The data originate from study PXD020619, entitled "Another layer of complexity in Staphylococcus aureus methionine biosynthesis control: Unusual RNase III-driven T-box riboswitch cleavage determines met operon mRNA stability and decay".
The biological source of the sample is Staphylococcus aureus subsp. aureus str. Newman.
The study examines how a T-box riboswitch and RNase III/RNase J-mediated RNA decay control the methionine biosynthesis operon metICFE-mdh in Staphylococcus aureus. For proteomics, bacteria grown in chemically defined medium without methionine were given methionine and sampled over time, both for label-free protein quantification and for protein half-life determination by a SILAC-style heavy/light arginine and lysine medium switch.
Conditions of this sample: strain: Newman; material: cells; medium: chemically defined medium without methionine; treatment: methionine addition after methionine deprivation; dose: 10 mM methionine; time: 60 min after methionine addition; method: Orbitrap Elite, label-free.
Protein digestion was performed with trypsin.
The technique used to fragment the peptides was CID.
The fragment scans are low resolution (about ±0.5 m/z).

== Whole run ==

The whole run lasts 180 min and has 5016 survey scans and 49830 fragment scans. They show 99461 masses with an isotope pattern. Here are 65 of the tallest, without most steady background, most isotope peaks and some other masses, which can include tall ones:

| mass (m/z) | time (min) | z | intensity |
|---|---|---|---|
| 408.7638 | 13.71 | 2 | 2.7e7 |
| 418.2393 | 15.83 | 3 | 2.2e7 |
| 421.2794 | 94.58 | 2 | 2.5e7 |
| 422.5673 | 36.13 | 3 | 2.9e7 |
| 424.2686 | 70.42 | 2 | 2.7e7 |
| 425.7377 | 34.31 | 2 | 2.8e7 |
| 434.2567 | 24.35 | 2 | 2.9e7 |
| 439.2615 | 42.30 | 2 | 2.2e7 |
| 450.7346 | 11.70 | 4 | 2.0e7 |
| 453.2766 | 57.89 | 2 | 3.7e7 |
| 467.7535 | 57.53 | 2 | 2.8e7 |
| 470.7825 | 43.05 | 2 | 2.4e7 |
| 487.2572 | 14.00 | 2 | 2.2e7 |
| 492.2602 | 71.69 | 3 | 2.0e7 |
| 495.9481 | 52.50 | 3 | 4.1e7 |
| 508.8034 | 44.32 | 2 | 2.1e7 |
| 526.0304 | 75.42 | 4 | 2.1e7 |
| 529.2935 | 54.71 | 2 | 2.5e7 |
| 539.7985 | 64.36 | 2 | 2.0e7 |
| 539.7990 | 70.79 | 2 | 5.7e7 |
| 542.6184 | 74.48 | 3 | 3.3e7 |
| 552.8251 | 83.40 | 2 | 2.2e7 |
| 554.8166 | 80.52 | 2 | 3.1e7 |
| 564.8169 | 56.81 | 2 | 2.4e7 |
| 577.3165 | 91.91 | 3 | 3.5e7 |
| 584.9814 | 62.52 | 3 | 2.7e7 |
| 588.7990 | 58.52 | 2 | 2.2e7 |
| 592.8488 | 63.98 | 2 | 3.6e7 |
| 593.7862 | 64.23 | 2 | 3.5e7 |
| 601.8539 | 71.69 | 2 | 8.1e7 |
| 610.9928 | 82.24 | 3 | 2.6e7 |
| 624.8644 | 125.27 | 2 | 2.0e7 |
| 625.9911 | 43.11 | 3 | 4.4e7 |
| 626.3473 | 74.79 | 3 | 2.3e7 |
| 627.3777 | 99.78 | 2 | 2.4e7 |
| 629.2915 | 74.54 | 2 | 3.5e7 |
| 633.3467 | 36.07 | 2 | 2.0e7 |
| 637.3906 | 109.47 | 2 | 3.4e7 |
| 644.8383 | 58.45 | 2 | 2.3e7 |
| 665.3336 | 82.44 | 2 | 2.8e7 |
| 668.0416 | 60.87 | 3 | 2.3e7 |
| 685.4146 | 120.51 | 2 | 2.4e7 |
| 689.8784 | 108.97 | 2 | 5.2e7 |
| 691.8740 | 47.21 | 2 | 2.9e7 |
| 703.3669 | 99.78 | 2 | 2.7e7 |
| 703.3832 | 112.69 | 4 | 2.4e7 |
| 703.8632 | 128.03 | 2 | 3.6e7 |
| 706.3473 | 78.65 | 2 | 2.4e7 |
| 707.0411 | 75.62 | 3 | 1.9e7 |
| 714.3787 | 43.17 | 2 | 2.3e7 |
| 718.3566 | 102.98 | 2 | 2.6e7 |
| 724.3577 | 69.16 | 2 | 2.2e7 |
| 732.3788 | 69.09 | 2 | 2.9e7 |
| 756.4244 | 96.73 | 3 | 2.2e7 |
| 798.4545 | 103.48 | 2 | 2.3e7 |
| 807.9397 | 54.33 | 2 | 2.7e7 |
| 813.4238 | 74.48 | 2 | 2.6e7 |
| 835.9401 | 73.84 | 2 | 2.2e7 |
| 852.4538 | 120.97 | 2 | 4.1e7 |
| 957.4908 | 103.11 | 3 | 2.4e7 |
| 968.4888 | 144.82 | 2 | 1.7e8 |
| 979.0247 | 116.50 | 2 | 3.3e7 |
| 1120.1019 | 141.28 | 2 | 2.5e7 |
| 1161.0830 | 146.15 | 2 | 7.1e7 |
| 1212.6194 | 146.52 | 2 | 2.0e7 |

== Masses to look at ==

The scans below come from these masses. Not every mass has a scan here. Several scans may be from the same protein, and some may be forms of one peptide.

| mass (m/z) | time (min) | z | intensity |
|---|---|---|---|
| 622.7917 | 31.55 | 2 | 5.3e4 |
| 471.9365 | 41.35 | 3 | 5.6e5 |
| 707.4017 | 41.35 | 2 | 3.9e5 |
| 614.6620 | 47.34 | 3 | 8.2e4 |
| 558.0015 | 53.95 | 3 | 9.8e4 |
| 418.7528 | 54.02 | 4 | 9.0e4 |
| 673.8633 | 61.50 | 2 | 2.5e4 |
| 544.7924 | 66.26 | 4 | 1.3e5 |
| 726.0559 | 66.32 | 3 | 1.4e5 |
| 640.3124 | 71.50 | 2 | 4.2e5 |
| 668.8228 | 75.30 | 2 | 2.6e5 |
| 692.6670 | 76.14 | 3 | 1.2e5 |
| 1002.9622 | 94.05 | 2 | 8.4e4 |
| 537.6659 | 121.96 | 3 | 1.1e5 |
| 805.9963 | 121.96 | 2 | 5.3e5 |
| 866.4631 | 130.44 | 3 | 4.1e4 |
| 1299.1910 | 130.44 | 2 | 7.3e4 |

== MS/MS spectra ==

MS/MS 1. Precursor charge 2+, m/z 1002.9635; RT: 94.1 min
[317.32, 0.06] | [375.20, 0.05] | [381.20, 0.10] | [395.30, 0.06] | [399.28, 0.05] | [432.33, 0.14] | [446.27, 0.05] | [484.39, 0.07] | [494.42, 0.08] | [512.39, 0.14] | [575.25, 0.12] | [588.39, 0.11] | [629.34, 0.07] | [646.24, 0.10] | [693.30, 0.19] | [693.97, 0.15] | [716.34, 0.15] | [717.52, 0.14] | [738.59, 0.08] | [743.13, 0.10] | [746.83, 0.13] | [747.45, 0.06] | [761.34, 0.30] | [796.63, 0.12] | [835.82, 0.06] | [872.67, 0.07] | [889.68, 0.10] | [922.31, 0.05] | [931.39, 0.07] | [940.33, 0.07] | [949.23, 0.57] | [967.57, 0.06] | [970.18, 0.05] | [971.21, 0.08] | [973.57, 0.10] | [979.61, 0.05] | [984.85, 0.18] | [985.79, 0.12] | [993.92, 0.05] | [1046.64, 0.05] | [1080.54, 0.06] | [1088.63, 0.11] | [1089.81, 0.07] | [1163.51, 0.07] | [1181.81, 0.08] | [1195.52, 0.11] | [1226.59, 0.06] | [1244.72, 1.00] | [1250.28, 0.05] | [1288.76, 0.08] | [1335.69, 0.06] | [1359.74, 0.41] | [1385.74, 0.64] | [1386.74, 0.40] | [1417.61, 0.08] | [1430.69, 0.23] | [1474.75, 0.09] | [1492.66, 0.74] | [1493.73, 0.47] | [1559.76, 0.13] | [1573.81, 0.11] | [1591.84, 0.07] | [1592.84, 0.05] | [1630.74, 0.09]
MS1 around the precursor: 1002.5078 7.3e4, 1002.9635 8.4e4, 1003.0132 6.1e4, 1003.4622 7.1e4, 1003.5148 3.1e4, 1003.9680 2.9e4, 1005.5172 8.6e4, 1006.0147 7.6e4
Peaks accounted for:
- y3, 317.32
- b3, 375.20
- y4, 432.33
- b4, 446.27
- b5, 575.25
- y6, 588.39
- b6-NH3, 629.34
- b7, 761.34
- y17 2+, 889.68
- y12-H2O, 1226.59
- y12, 1244.72
- b12, 1288.76
- y13, 1359.74
- b13, 1417.61
- y14, 1430.69
- b14, 1474.75
- y15, 1559.76
- b15, 1573.81
- y16, 1630.74
Ranked matches:
1. [+57.0215]-LGFAEADPTDDVEGVDAAR (0.60)
2. none of these (0.40)

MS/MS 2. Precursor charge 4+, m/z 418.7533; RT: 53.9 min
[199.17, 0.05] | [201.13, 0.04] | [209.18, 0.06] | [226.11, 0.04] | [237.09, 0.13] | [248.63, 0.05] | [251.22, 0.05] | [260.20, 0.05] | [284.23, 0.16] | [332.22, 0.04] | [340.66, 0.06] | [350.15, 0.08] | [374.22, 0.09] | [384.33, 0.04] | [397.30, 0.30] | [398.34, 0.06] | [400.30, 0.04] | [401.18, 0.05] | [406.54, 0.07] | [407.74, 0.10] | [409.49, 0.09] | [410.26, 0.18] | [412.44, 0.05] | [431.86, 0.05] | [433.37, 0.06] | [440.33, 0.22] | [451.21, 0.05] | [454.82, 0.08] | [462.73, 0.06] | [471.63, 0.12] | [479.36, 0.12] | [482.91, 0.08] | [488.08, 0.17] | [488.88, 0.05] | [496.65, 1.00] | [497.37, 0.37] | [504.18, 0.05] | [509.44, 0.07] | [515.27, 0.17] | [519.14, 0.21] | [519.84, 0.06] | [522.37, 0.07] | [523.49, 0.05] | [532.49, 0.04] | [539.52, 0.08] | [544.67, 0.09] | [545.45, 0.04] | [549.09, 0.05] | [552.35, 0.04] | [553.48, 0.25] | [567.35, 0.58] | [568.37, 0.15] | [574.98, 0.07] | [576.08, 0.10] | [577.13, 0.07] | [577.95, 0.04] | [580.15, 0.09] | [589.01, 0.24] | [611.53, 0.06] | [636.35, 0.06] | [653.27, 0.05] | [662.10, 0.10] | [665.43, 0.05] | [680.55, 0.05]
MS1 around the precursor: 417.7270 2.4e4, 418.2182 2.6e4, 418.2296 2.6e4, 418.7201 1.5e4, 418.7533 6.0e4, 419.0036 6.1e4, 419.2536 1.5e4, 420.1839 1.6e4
Peaks accounted for:
- a2, 209.18
- b2, 237.09
- y2, 260.20
- y5 2+, 284.23
- b3, 350.15
- y3, 397.30
- y3 13C, 398.34
- b8 2+, 440.33
- b4, 451.21
- y4-NH3 or y13 3+, 479.36
- b9 2+, 496.65
- y9 2+, 519.14
- b5, 522.37
- b10 2+, 553.48
- y5, 567.35
- y5 13C, 568.37
- y10 2+, 576.08
- b11 2+, 589.01
- b6, 636.35
- y12 2+, 662.10
- y6, 680.55
Ranked matches:
1. HVITANKDLLAVHLK (0.99)

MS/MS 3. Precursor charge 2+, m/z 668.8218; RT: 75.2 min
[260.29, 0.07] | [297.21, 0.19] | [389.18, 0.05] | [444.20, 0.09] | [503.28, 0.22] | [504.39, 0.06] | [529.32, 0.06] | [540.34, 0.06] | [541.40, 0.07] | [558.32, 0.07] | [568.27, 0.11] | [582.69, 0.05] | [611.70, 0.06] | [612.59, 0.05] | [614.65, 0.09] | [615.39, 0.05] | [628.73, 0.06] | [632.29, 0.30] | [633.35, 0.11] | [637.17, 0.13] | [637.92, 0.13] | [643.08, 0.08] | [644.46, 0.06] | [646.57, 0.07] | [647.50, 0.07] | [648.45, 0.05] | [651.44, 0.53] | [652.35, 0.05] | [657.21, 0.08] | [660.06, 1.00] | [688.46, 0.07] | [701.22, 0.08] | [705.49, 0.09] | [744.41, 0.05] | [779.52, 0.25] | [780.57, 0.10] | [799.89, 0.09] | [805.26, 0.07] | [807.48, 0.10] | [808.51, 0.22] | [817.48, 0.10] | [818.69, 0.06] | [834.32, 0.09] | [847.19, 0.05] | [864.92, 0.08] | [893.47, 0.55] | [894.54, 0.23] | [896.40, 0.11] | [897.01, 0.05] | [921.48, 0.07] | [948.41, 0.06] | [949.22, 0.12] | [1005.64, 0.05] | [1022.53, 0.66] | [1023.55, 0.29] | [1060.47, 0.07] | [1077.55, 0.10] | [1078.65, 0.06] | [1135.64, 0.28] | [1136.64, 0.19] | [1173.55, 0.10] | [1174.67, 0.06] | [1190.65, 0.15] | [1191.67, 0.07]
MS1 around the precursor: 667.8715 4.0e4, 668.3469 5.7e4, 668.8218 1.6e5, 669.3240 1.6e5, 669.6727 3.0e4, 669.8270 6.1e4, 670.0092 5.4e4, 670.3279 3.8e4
Peaks accounted for:
- y2, 260.29
- b3-H2O, 297.21
- y3, 389.18
- b4, 444.20
- y4, 503.28
- y4 13C, 504.39
- b5-H2O, 540.34
- b5-NH3, 541.40
- b5, 558.32
- y9 2+, 568.27
- y5-NH3, 615.39
- y5, 632.29
- y5 13C, 633.35
- p-H2O 2+, 660.06
- b6-NH3, 688.46
- b6, 705.49
- y6, 779.52
- y6 13C, 780.57
- b7-NH3, 817.48
- b7, 834.32
- y7, 893.47
- y7 13C, 894.54
- b8, 948.41
- y8, 1022.53
- y8 13C, 1023.55
- b9-NH3, 1060.47
- b9, 1077.55
- b9 13C, 1078.65
- y9, 1135.64
- y9 13C, 1136.64
- b10-NH3, 1173.55
- b10-NH3 13C, 1174.67
- b10, 1190.65
- b10 13C, 1191.67
Ranked matches:
1. [+57.0215]-GSIENFENELK (0.75)
2. none of these (0.25)

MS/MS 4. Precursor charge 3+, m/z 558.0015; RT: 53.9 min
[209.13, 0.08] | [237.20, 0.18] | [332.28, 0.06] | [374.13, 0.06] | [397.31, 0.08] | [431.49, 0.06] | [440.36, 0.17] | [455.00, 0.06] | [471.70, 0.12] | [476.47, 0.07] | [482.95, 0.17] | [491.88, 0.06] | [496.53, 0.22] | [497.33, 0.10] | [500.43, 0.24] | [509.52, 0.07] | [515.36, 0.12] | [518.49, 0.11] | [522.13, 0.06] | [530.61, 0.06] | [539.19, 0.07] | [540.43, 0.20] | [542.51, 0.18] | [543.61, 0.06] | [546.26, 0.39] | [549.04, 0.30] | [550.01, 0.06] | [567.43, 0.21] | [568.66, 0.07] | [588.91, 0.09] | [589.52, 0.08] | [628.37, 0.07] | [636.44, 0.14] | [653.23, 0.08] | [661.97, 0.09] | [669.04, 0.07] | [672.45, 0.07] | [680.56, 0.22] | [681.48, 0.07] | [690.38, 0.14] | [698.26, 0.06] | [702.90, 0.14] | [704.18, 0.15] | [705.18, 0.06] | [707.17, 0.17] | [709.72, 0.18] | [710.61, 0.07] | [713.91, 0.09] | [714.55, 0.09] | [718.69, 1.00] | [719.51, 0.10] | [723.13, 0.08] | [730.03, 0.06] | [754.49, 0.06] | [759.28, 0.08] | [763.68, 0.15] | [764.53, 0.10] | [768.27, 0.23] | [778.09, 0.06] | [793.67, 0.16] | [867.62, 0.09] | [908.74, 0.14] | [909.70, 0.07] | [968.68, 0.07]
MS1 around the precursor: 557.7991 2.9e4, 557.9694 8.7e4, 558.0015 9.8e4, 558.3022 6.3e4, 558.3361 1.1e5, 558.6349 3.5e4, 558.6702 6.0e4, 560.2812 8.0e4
The same neutral mass as scan 2, in a different charge state and at about the same time. Recurring here: that scan's b2, b6, b8 2+, b11 2+, y3, y5, y6 and y12 2+.
Peaks accounted for:
- b2, 237.20
- b3-H2O, 332.28
- y3, 397.31
- b8 2+, 440.36
- y8 2+, 455.00
- y4, 496.53
- y5, 567.43
- b11 2+, 588.91
- b6, 636.44
- y12 2+, 661.97
- y6, 680.56
- y6 13C, 681.48
- b13 2+, 707.17
- y13-H2O 2+, 709.72
- y13 2+, 718.69
- b14 2+, 763.68
- y14 2+, 768.27
- y7, 793.67
- y8, 908.74
- y8 13C, 909.70
Ranked matches:
1. HVITANKDLLAVHLK (0.99)

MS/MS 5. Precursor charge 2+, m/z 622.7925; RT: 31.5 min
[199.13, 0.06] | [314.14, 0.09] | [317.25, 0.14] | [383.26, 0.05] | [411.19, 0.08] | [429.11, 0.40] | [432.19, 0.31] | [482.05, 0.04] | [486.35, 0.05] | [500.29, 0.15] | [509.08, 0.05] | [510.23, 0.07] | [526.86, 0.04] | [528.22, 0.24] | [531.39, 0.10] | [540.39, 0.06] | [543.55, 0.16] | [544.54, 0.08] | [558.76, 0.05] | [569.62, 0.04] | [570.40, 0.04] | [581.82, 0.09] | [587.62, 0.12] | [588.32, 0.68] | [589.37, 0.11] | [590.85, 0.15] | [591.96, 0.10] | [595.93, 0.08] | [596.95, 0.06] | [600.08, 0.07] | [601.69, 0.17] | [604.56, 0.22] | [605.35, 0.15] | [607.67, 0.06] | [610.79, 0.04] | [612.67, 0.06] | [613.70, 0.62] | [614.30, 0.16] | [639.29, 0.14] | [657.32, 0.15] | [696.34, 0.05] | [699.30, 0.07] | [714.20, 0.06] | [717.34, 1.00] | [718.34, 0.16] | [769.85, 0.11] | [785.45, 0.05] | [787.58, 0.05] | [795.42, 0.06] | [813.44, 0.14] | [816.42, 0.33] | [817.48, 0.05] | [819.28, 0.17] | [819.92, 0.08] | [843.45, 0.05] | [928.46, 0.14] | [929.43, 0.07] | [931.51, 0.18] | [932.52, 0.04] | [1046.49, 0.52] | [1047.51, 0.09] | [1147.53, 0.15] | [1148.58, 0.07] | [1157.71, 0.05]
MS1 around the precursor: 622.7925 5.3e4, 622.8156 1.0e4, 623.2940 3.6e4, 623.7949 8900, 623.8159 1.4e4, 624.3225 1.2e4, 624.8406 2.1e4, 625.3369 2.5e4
Peaks accounted for:
- b2, 199.13
- b3, 314.14
- y3, 317.25
- b4-H2O, 411.19
- b4, 429.11
- y4, 432.19
- a5, 500.29
- b5-H2O, 510.23
- b5, 528.22
- y5, 531.39
- y6, 588.32
- y6 13C, 589.37
- p-H2O 2+, 613.70
- b6-H2O, 639.29
- b6, 657.32
- b7-H2O, 696.34
- y7-H2O, 699.30
- b7, 714.20
- y7, 717.34
- y7 13C, 718.34
- a8, 785.45
- b8-H2O, 795.42
- b8, 813.44
- y8, 816.42
- y8 13C, 817.48
- b9, 928.46
- b9 13C, 929.43
- y9, 931.51
- y9 13C, 932.52
- y10, 1046.49
- y10 13C, 1047.51
- y11, 1147.53
- y11 13C, 1148.58
Ranked matches:
1. PTDDVEGVDAAR (0.99)

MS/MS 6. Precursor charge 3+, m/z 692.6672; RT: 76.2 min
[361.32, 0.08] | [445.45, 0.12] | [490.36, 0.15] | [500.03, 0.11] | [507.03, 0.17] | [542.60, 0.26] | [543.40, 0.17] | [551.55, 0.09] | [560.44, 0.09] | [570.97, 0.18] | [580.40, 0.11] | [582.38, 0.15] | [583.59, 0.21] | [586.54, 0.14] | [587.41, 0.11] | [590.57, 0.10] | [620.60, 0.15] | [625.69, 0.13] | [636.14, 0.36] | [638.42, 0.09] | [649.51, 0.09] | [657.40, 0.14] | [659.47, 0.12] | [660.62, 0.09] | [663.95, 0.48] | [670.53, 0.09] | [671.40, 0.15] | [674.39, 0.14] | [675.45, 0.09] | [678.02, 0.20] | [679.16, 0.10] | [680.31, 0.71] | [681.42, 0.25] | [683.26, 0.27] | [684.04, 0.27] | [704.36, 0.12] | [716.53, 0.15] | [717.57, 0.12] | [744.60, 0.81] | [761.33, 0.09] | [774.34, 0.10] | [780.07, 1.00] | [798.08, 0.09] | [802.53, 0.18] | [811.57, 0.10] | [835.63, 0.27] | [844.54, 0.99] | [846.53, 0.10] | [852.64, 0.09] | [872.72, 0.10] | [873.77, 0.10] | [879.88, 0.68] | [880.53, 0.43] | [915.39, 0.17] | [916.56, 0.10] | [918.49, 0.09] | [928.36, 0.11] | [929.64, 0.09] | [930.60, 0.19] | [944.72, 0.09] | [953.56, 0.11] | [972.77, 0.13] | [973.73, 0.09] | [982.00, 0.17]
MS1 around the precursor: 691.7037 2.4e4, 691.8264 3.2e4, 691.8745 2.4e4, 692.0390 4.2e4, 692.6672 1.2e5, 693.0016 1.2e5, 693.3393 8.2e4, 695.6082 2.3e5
Peaks accounted for:
- y4, 445.45
- y5, 560.44
- y18 3+, 636.14
- y12 2+, 638.42
- y6, 659.47
- b7, 704.36
- y7, 716.53
- y14 2+, 744.60
- y15 2+, 780.07
- y16 2+, 844.54
- y17 2+, 879.88
- y18 2+, 953.56
- y19 2+, 982.00
Ranked matches:
1. LGFAEADPTDDVEGVDAARK (0.99)

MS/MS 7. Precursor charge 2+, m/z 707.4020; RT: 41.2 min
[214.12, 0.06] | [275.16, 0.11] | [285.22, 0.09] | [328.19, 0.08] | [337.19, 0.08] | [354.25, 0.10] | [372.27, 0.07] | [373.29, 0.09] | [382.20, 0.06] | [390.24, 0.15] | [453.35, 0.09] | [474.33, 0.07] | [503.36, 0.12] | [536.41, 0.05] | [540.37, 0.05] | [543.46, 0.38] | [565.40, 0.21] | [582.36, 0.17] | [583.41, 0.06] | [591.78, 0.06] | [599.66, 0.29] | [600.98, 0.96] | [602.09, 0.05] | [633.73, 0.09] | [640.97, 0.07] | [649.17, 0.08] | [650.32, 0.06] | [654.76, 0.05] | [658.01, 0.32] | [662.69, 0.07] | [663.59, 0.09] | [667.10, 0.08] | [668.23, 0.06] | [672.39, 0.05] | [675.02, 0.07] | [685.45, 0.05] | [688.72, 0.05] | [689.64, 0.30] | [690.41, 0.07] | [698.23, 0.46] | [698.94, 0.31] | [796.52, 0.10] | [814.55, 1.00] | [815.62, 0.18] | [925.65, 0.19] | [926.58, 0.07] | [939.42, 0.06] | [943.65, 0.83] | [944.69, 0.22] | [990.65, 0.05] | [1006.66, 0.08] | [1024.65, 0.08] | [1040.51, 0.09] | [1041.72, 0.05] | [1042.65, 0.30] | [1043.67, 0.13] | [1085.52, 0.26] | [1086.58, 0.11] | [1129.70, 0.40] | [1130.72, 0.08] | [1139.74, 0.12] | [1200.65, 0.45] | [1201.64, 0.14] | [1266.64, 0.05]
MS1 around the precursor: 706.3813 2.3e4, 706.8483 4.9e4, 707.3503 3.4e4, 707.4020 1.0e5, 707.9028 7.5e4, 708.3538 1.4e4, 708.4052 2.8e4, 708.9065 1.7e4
Peaks accounted for:
- b2, 214.12
- y2, 275.16
- b3, 285.22
- b4-H2O, 354.25
- y3-NH3, 373.29
- y3, 390.24
- b5-H2O, 453.35
- y4, 503.36
- y10 2+, 565.40
- b6-H2O, 582.36
- y11 2+, 600.98
- y12 2+, 658.01
- p-H2O 2+, 698.23
- y7-H2O, 796.52
- y7, 814.55
- y7 13C, 815.62
- y8-H2O, 925.65
- y8, 943.65
- y8 13C, 944.69
- b10-H2O, 1006.66
- b10, 1024.65
- y9, 1042.65
- y9 13C, 1043.67
- y10, 1129.70
- y10 13C, 1130.72
- b11, 1139.74
- y11, 1200.65
- y11 13C, 1201.64
Ranked matches:
1. VNASVEPTLIDKK (0.99)

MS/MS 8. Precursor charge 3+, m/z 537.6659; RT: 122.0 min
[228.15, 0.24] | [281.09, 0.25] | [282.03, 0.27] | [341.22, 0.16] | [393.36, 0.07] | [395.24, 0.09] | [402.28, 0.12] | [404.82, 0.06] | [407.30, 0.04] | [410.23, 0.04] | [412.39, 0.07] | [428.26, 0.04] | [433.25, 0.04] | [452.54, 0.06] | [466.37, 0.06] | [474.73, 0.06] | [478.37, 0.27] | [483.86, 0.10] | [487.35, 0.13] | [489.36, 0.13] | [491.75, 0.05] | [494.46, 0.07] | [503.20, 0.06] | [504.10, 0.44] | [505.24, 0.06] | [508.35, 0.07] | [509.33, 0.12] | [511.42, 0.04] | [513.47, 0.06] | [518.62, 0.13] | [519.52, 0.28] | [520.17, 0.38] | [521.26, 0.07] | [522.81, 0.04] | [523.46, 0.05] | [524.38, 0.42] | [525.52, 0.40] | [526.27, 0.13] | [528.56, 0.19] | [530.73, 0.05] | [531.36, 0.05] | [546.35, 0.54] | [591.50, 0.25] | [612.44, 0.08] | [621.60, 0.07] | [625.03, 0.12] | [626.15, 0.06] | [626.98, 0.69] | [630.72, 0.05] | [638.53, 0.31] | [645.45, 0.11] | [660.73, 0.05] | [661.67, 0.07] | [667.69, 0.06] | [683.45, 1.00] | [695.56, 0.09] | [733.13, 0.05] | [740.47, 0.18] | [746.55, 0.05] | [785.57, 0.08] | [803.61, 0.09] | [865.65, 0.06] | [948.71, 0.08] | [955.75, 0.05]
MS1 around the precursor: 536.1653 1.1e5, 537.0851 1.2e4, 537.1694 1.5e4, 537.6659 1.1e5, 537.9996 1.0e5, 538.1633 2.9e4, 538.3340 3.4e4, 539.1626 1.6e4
Peaks accounted for:
- b2, 228.15
- b3, 341.22
- b4-NH3, 395.24
- y4, 402.28
- b8 2+, 404.82
- b4, 412.39
- y11-H2O 2+, 478.37
- b10 2+, 483.86
- y11 2+, 487.35
- y5, 489.36
- b5-NH3, 508.35
- b11-H2O 2+, 524.38
- y6, 546.35
- y13-H2O 2+, 591.50
- b14-H2O 2+, 625.03
- y14-H2O 2+, 626.98
- b6, 638.53
- y7, 645.45
- b15 2+, 683.45
- b7, 695.56
- b16 2+, 733.13
- y16-H2O 2+, 740.47
- y8, 746.55
- y9, 803.61
- b9, 865.65
Ranked matches:
1. LNIALLGLGTVGSGVVK (0.99)

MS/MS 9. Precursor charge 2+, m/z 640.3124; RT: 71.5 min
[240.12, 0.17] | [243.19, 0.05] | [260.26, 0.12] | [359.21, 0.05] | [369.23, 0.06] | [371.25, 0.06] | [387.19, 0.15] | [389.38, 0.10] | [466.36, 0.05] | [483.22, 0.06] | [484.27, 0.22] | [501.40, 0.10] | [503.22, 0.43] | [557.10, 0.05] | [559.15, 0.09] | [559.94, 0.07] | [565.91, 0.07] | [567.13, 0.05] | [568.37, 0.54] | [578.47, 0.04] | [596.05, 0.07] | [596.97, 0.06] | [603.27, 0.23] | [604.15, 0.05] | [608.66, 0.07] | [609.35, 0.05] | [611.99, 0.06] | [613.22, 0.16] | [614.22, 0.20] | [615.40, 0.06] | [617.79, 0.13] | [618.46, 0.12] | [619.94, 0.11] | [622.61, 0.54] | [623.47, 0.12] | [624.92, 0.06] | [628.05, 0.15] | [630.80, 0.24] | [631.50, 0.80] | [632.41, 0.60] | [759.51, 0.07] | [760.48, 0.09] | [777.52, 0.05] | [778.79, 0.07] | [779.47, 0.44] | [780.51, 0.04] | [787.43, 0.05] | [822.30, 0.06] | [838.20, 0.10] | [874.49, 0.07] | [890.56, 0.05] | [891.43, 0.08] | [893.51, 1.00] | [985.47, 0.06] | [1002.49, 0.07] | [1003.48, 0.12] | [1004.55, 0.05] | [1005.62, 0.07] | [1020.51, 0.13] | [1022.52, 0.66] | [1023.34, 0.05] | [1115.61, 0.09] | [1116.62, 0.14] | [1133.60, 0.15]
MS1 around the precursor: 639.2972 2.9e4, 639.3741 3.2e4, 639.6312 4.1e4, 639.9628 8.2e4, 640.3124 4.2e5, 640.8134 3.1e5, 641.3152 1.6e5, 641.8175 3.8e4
Peaks accounted for:
- b3-H2O, 240.12
- y2-NH3, 243.19
- y2, 260.26
- a4, 359.21
- b4-H2O, 369.23
- y3-H2O, 371.25
- b4, 387.19
- y3, 389.38
- b5-H2O, 483.22
- b5-NH3, 484.27
- b5, 501.40
- y4, 503.22
- y9 2+, 568.37
- y10 2+, 611.99
- p-H2O 2+, 631.50
- y5, 632.41
- b7-H2O, 759.51
- b7, 777.52
- y6, 779.47
- y6 13C, 780.51
- b8-NH3, 874.49
- b8, 891.43
- y7, 893.51
- b9-H2O, 1002.49
- b9-NH3, 1003.48
- b9, 1020.51
- y8, 1022.52
- y8 13C, 1023.34
- b10-H2O, 1115.61
- b10-NH3, 1116.62
- b10, 1133.60
Ranked matches:
1. GSIENFENELK (0.99)

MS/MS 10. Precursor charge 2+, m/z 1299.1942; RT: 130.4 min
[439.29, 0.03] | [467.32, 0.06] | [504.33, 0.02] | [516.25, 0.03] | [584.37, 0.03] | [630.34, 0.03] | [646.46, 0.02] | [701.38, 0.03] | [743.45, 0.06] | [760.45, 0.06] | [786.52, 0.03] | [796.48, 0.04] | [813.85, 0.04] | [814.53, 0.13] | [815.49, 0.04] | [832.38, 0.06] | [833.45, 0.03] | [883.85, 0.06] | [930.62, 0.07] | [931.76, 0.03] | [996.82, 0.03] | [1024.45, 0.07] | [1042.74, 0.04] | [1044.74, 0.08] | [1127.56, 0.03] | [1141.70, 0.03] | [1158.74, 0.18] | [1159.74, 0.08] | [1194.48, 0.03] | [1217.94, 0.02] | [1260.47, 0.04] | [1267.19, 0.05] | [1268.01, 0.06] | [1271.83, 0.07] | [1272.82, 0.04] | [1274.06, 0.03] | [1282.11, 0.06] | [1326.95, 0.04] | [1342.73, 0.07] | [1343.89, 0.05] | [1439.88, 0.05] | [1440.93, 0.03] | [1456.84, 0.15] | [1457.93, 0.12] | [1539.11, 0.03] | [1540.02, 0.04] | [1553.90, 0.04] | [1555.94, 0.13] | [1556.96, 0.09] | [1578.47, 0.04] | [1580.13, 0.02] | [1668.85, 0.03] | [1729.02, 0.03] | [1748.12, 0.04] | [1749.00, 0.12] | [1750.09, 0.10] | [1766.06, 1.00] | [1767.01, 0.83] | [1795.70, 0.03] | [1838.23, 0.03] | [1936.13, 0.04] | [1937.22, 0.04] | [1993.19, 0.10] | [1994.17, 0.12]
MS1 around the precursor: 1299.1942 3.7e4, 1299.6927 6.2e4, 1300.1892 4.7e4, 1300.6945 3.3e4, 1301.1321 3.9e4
Peaks accounted for:
- b5-H2O, 516.25
- y6, 646.46
- b8-H2O, 701.38
- y7-NH3, 743.45
- y7, 760.45
- b9-H2O, 814.53
- b9, 832.38
- b9 13C, 833.45
- y9, 930.62
- y9 13C, 931.76
- b11, 1042.74
- y10, 1044.74
- y11, 1158.74
- y11 13C, 1159.74
- y12, 1271.83
- y12 13C, 1272.82
- b14, 1326.95
- y13, 1342.73
- y13 13C, 1343.89
- b15, 1439.88
- b15 13C, 1440.93
- y14, 1456.84
- y14 13C, 1457.93
- b16, 1553.90
- y15, 1555.94
- y15 13C, 1556.96
- y17-H2O, 1748.12
- y17-NH3, 1749.00
- y17-NH3 13C, 1750.09
- y17, 1766.06
- y17 13C, 1767.01
- y19, 1936.13
- y19 13C, 1937.22
- y20, 1993.19
- y20 13C, 1994.17
Ranked matches:
1. FEASVAGGIPIVNAINNGLNANNISK (0.99)

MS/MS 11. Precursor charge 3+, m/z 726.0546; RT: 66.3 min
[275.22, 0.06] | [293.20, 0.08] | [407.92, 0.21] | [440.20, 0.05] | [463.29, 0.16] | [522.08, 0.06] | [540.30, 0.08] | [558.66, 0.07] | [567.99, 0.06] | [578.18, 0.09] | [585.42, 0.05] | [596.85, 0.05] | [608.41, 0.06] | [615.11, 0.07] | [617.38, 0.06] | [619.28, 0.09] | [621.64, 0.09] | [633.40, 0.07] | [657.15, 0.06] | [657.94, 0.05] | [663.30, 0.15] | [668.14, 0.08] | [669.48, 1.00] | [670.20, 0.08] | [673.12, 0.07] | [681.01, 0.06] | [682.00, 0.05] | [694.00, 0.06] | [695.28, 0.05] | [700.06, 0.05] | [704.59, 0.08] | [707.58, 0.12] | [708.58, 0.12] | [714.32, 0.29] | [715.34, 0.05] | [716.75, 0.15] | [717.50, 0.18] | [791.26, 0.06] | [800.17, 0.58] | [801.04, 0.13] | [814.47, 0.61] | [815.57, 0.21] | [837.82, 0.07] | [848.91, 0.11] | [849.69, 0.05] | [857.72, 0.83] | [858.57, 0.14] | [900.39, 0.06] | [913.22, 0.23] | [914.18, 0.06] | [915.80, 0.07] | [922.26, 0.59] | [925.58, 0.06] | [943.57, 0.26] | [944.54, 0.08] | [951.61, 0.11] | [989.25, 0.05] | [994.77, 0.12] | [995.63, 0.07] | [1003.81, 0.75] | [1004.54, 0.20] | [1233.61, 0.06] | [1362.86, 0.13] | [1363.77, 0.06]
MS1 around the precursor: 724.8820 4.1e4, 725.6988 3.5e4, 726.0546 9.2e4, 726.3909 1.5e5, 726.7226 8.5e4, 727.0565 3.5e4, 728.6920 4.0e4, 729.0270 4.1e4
Compared with scan 7, this peptide measures about 762.35 Da heavier. Shared peaks include that scan's y2, y7 and y8.
Peaks accounted for:
- y2, 275.22
- y7 2+, 407.92
- b4, 463.29
- y9 2+, 522.08
- b11 2+, 567.99
- b5, 578.18
- b12-H2O 2+, 608.41
- y18 3+, 669.48
- y13 2+, 707.58
- y6, 717.50
- y15 2+, 800.17
- y7, 814.47
- y7 13C, 815.57
- y16 2+, 857.72
- y17-H2O 2+, 913.22
- y17 2+, 922.26
- y8-H2O, 925.58
- y8, 943.57
- y8 13C, 944.54
- b18 2+, 951.61
- y18-H2O 2+, 994.77
- y18 2+, 1003.81
- b12, 1233.61
Ranked matches:
1. GIYEN[+0.9840]GKVNASVEPTLIDKK (0.98)

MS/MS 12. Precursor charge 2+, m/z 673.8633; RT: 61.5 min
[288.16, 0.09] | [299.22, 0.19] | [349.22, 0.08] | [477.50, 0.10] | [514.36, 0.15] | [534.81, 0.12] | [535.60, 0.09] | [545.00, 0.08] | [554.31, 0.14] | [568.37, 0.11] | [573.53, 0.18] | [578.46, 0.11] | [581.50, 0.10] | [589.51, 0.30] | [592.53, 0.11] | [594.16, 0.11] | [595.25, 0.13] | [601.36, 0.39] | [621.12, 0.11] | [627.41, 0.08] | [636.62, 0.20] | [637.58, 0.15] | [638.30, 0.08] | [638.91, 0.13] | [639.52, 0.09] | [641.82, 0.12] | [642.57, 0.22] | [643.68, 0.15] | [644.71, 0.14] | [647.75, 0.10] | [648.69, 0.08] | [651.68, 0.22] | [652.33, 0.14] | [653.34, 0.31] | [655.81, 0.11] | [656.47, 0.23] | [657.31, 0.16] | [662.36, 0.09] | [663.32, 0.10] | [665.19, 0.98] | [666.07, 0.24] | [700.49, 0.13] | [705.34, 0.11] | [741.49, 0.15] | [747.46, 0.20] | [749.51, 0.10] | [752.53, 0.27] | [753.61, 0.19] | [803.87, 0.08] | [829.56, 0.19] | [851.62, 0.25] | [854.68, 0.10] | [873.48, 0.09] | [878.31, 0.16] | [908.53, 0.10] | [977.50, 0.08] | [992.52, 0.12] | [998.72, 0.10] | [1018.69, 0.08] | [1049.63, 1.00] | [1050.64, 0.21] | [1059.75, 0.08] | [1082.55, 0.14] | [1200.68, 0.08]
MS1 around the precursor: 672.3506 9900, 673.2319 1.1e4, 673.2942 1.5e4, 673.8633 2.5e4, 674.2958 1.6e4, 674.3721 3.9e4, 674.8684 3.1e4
Peaks accounted for:
- b3, 349.22
- y4, 554.31
- y9 2+, 573.53
- b5, 595.25
- y5, 653.34
- p-H2O 2+, 665.19
- y6, 752.53
- y7, 851.62
- y8, 998.72
- b10, 1200.68
Ranked matches:
1. SNFFVVVNH[+57.0215]VK (0.70)
2. none of these (0.30)

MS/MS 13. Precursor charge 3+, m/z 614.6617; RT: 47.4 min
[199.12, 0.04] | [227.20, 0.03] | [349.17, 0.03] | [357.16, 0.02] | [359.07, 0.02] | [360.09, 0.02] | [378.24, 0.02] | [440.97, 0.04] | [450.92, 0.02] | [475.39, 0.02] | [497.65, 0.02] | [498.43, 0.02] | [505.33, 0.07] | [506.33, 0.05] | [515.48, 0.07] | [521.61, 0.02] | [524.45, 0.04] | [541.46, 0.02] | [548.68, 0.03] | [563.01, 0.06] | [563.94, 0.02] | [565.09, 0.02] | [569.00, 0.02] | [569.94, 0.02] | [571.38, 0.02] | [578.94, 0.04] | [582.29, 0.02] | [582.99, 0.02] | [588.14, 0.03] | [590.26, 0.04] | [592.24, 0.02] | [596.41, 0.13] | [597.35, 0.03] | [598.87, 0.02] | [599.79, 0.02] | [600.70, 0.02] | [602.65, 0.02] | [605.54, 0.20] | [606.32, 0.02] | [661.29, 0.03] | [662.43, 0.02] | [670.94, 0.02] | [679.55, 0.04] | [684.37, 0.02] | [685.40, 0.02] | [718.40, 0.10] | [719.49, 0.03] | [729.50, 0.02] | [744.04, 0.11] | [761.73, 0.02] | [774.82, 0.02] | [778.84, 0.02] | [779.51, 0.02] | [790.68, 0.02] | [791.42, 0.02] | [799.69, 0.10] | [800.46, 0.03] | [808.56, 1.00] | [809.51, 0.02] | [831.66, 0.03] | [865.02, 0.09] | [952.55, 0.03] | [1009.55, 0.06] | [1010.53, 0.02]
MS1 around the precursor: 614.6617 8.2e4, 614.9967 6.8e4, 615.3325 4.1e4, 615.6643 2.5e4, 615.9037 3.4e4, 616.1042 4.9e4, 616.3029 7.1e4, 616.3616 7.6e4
Peaks accounted for:
- a2, 199.12
- b2, 227.20
- b9 2+, 563.01
- b5-NH3, 582.29
- y5, 590.26
- y11 2+, 679.55
- b11 2+, 684.37
- y6, 718.40
- y6 13C, 719.49
- y12 2+, 744.04
- y13-H2O 2+, 799.69
- y13 2+, 808.56
- y7, 831.66
- y14 2+, 865.02
Ranked matches:
1. IIEENRQQIQDTLNK (0.99)

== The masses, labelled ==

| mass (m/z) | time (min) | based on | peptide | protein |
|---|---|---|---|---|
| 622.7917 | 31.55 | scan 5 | PTDDVEGVDAAR | metL |
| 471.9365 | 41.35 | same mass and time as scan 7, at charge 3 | VNASVEPTLIDKK | metL |
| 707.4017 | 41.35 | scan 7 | VNASVEPTLIDKK | metL |
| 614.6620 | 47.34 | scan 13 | IIEENRQQIQDTLNK | metL |
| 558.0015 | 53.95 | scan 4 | HVITANKDLLAVHLK | metL |
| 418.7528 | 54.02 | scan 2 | HVITANKDLLAVHLK | metL |
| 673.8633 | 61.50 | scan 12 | SNFFVVVNH[+57.0215]VK (uncertain) | metL, if the peptide is right |
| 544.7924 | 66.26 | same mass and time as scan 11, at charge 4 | GIYEN[+0.9840]GKVNASVEPTLIDKK | metL |
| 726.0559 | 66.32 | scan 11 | GIYEN[+0.9840]GKVNASVEPTLIDKK | metL |
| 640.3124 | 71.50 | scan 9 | GSIENFENELK | metL |
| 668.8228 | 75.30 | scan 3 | [+57.0215]-GSIENFENELK (uncertain) | metL, if the peptide is right |
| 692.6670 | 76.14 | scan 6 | LGFAEADPTDDVEGVDAARK | metL |
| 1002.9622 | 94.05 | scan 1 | [+57.0215]-LGFAEADPTDDVEGVDAAR (uncertain) | metL, if the peptide is right |
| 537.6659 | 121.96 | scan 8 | LNIALLGLGTVGSGVVK | metL |
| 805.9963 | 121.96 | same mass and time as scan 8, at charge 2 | LNIALLGLGTVGSGVVK | metL |
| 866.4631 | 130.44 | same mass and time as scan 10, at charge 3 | FEASVAGGIPIVNAINNGLNANNISK | metL |
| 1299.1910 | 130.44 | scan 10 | FEASVAGGIPIVNAINNGLNANNISK | metL |

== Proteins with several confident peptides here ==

- Scans 2, 4, 5, 6, 7, 8, 9, 10, 11 and 13: 9 peptides of Homoserine dehydrogenase (metL, A0A0H3K8E1). These scans cover residues 4-35, 99-113, 128-153, 186-205, 252-271 and 366-376 of its 426 residues. Scans 1, 3 and 12 may belong here too.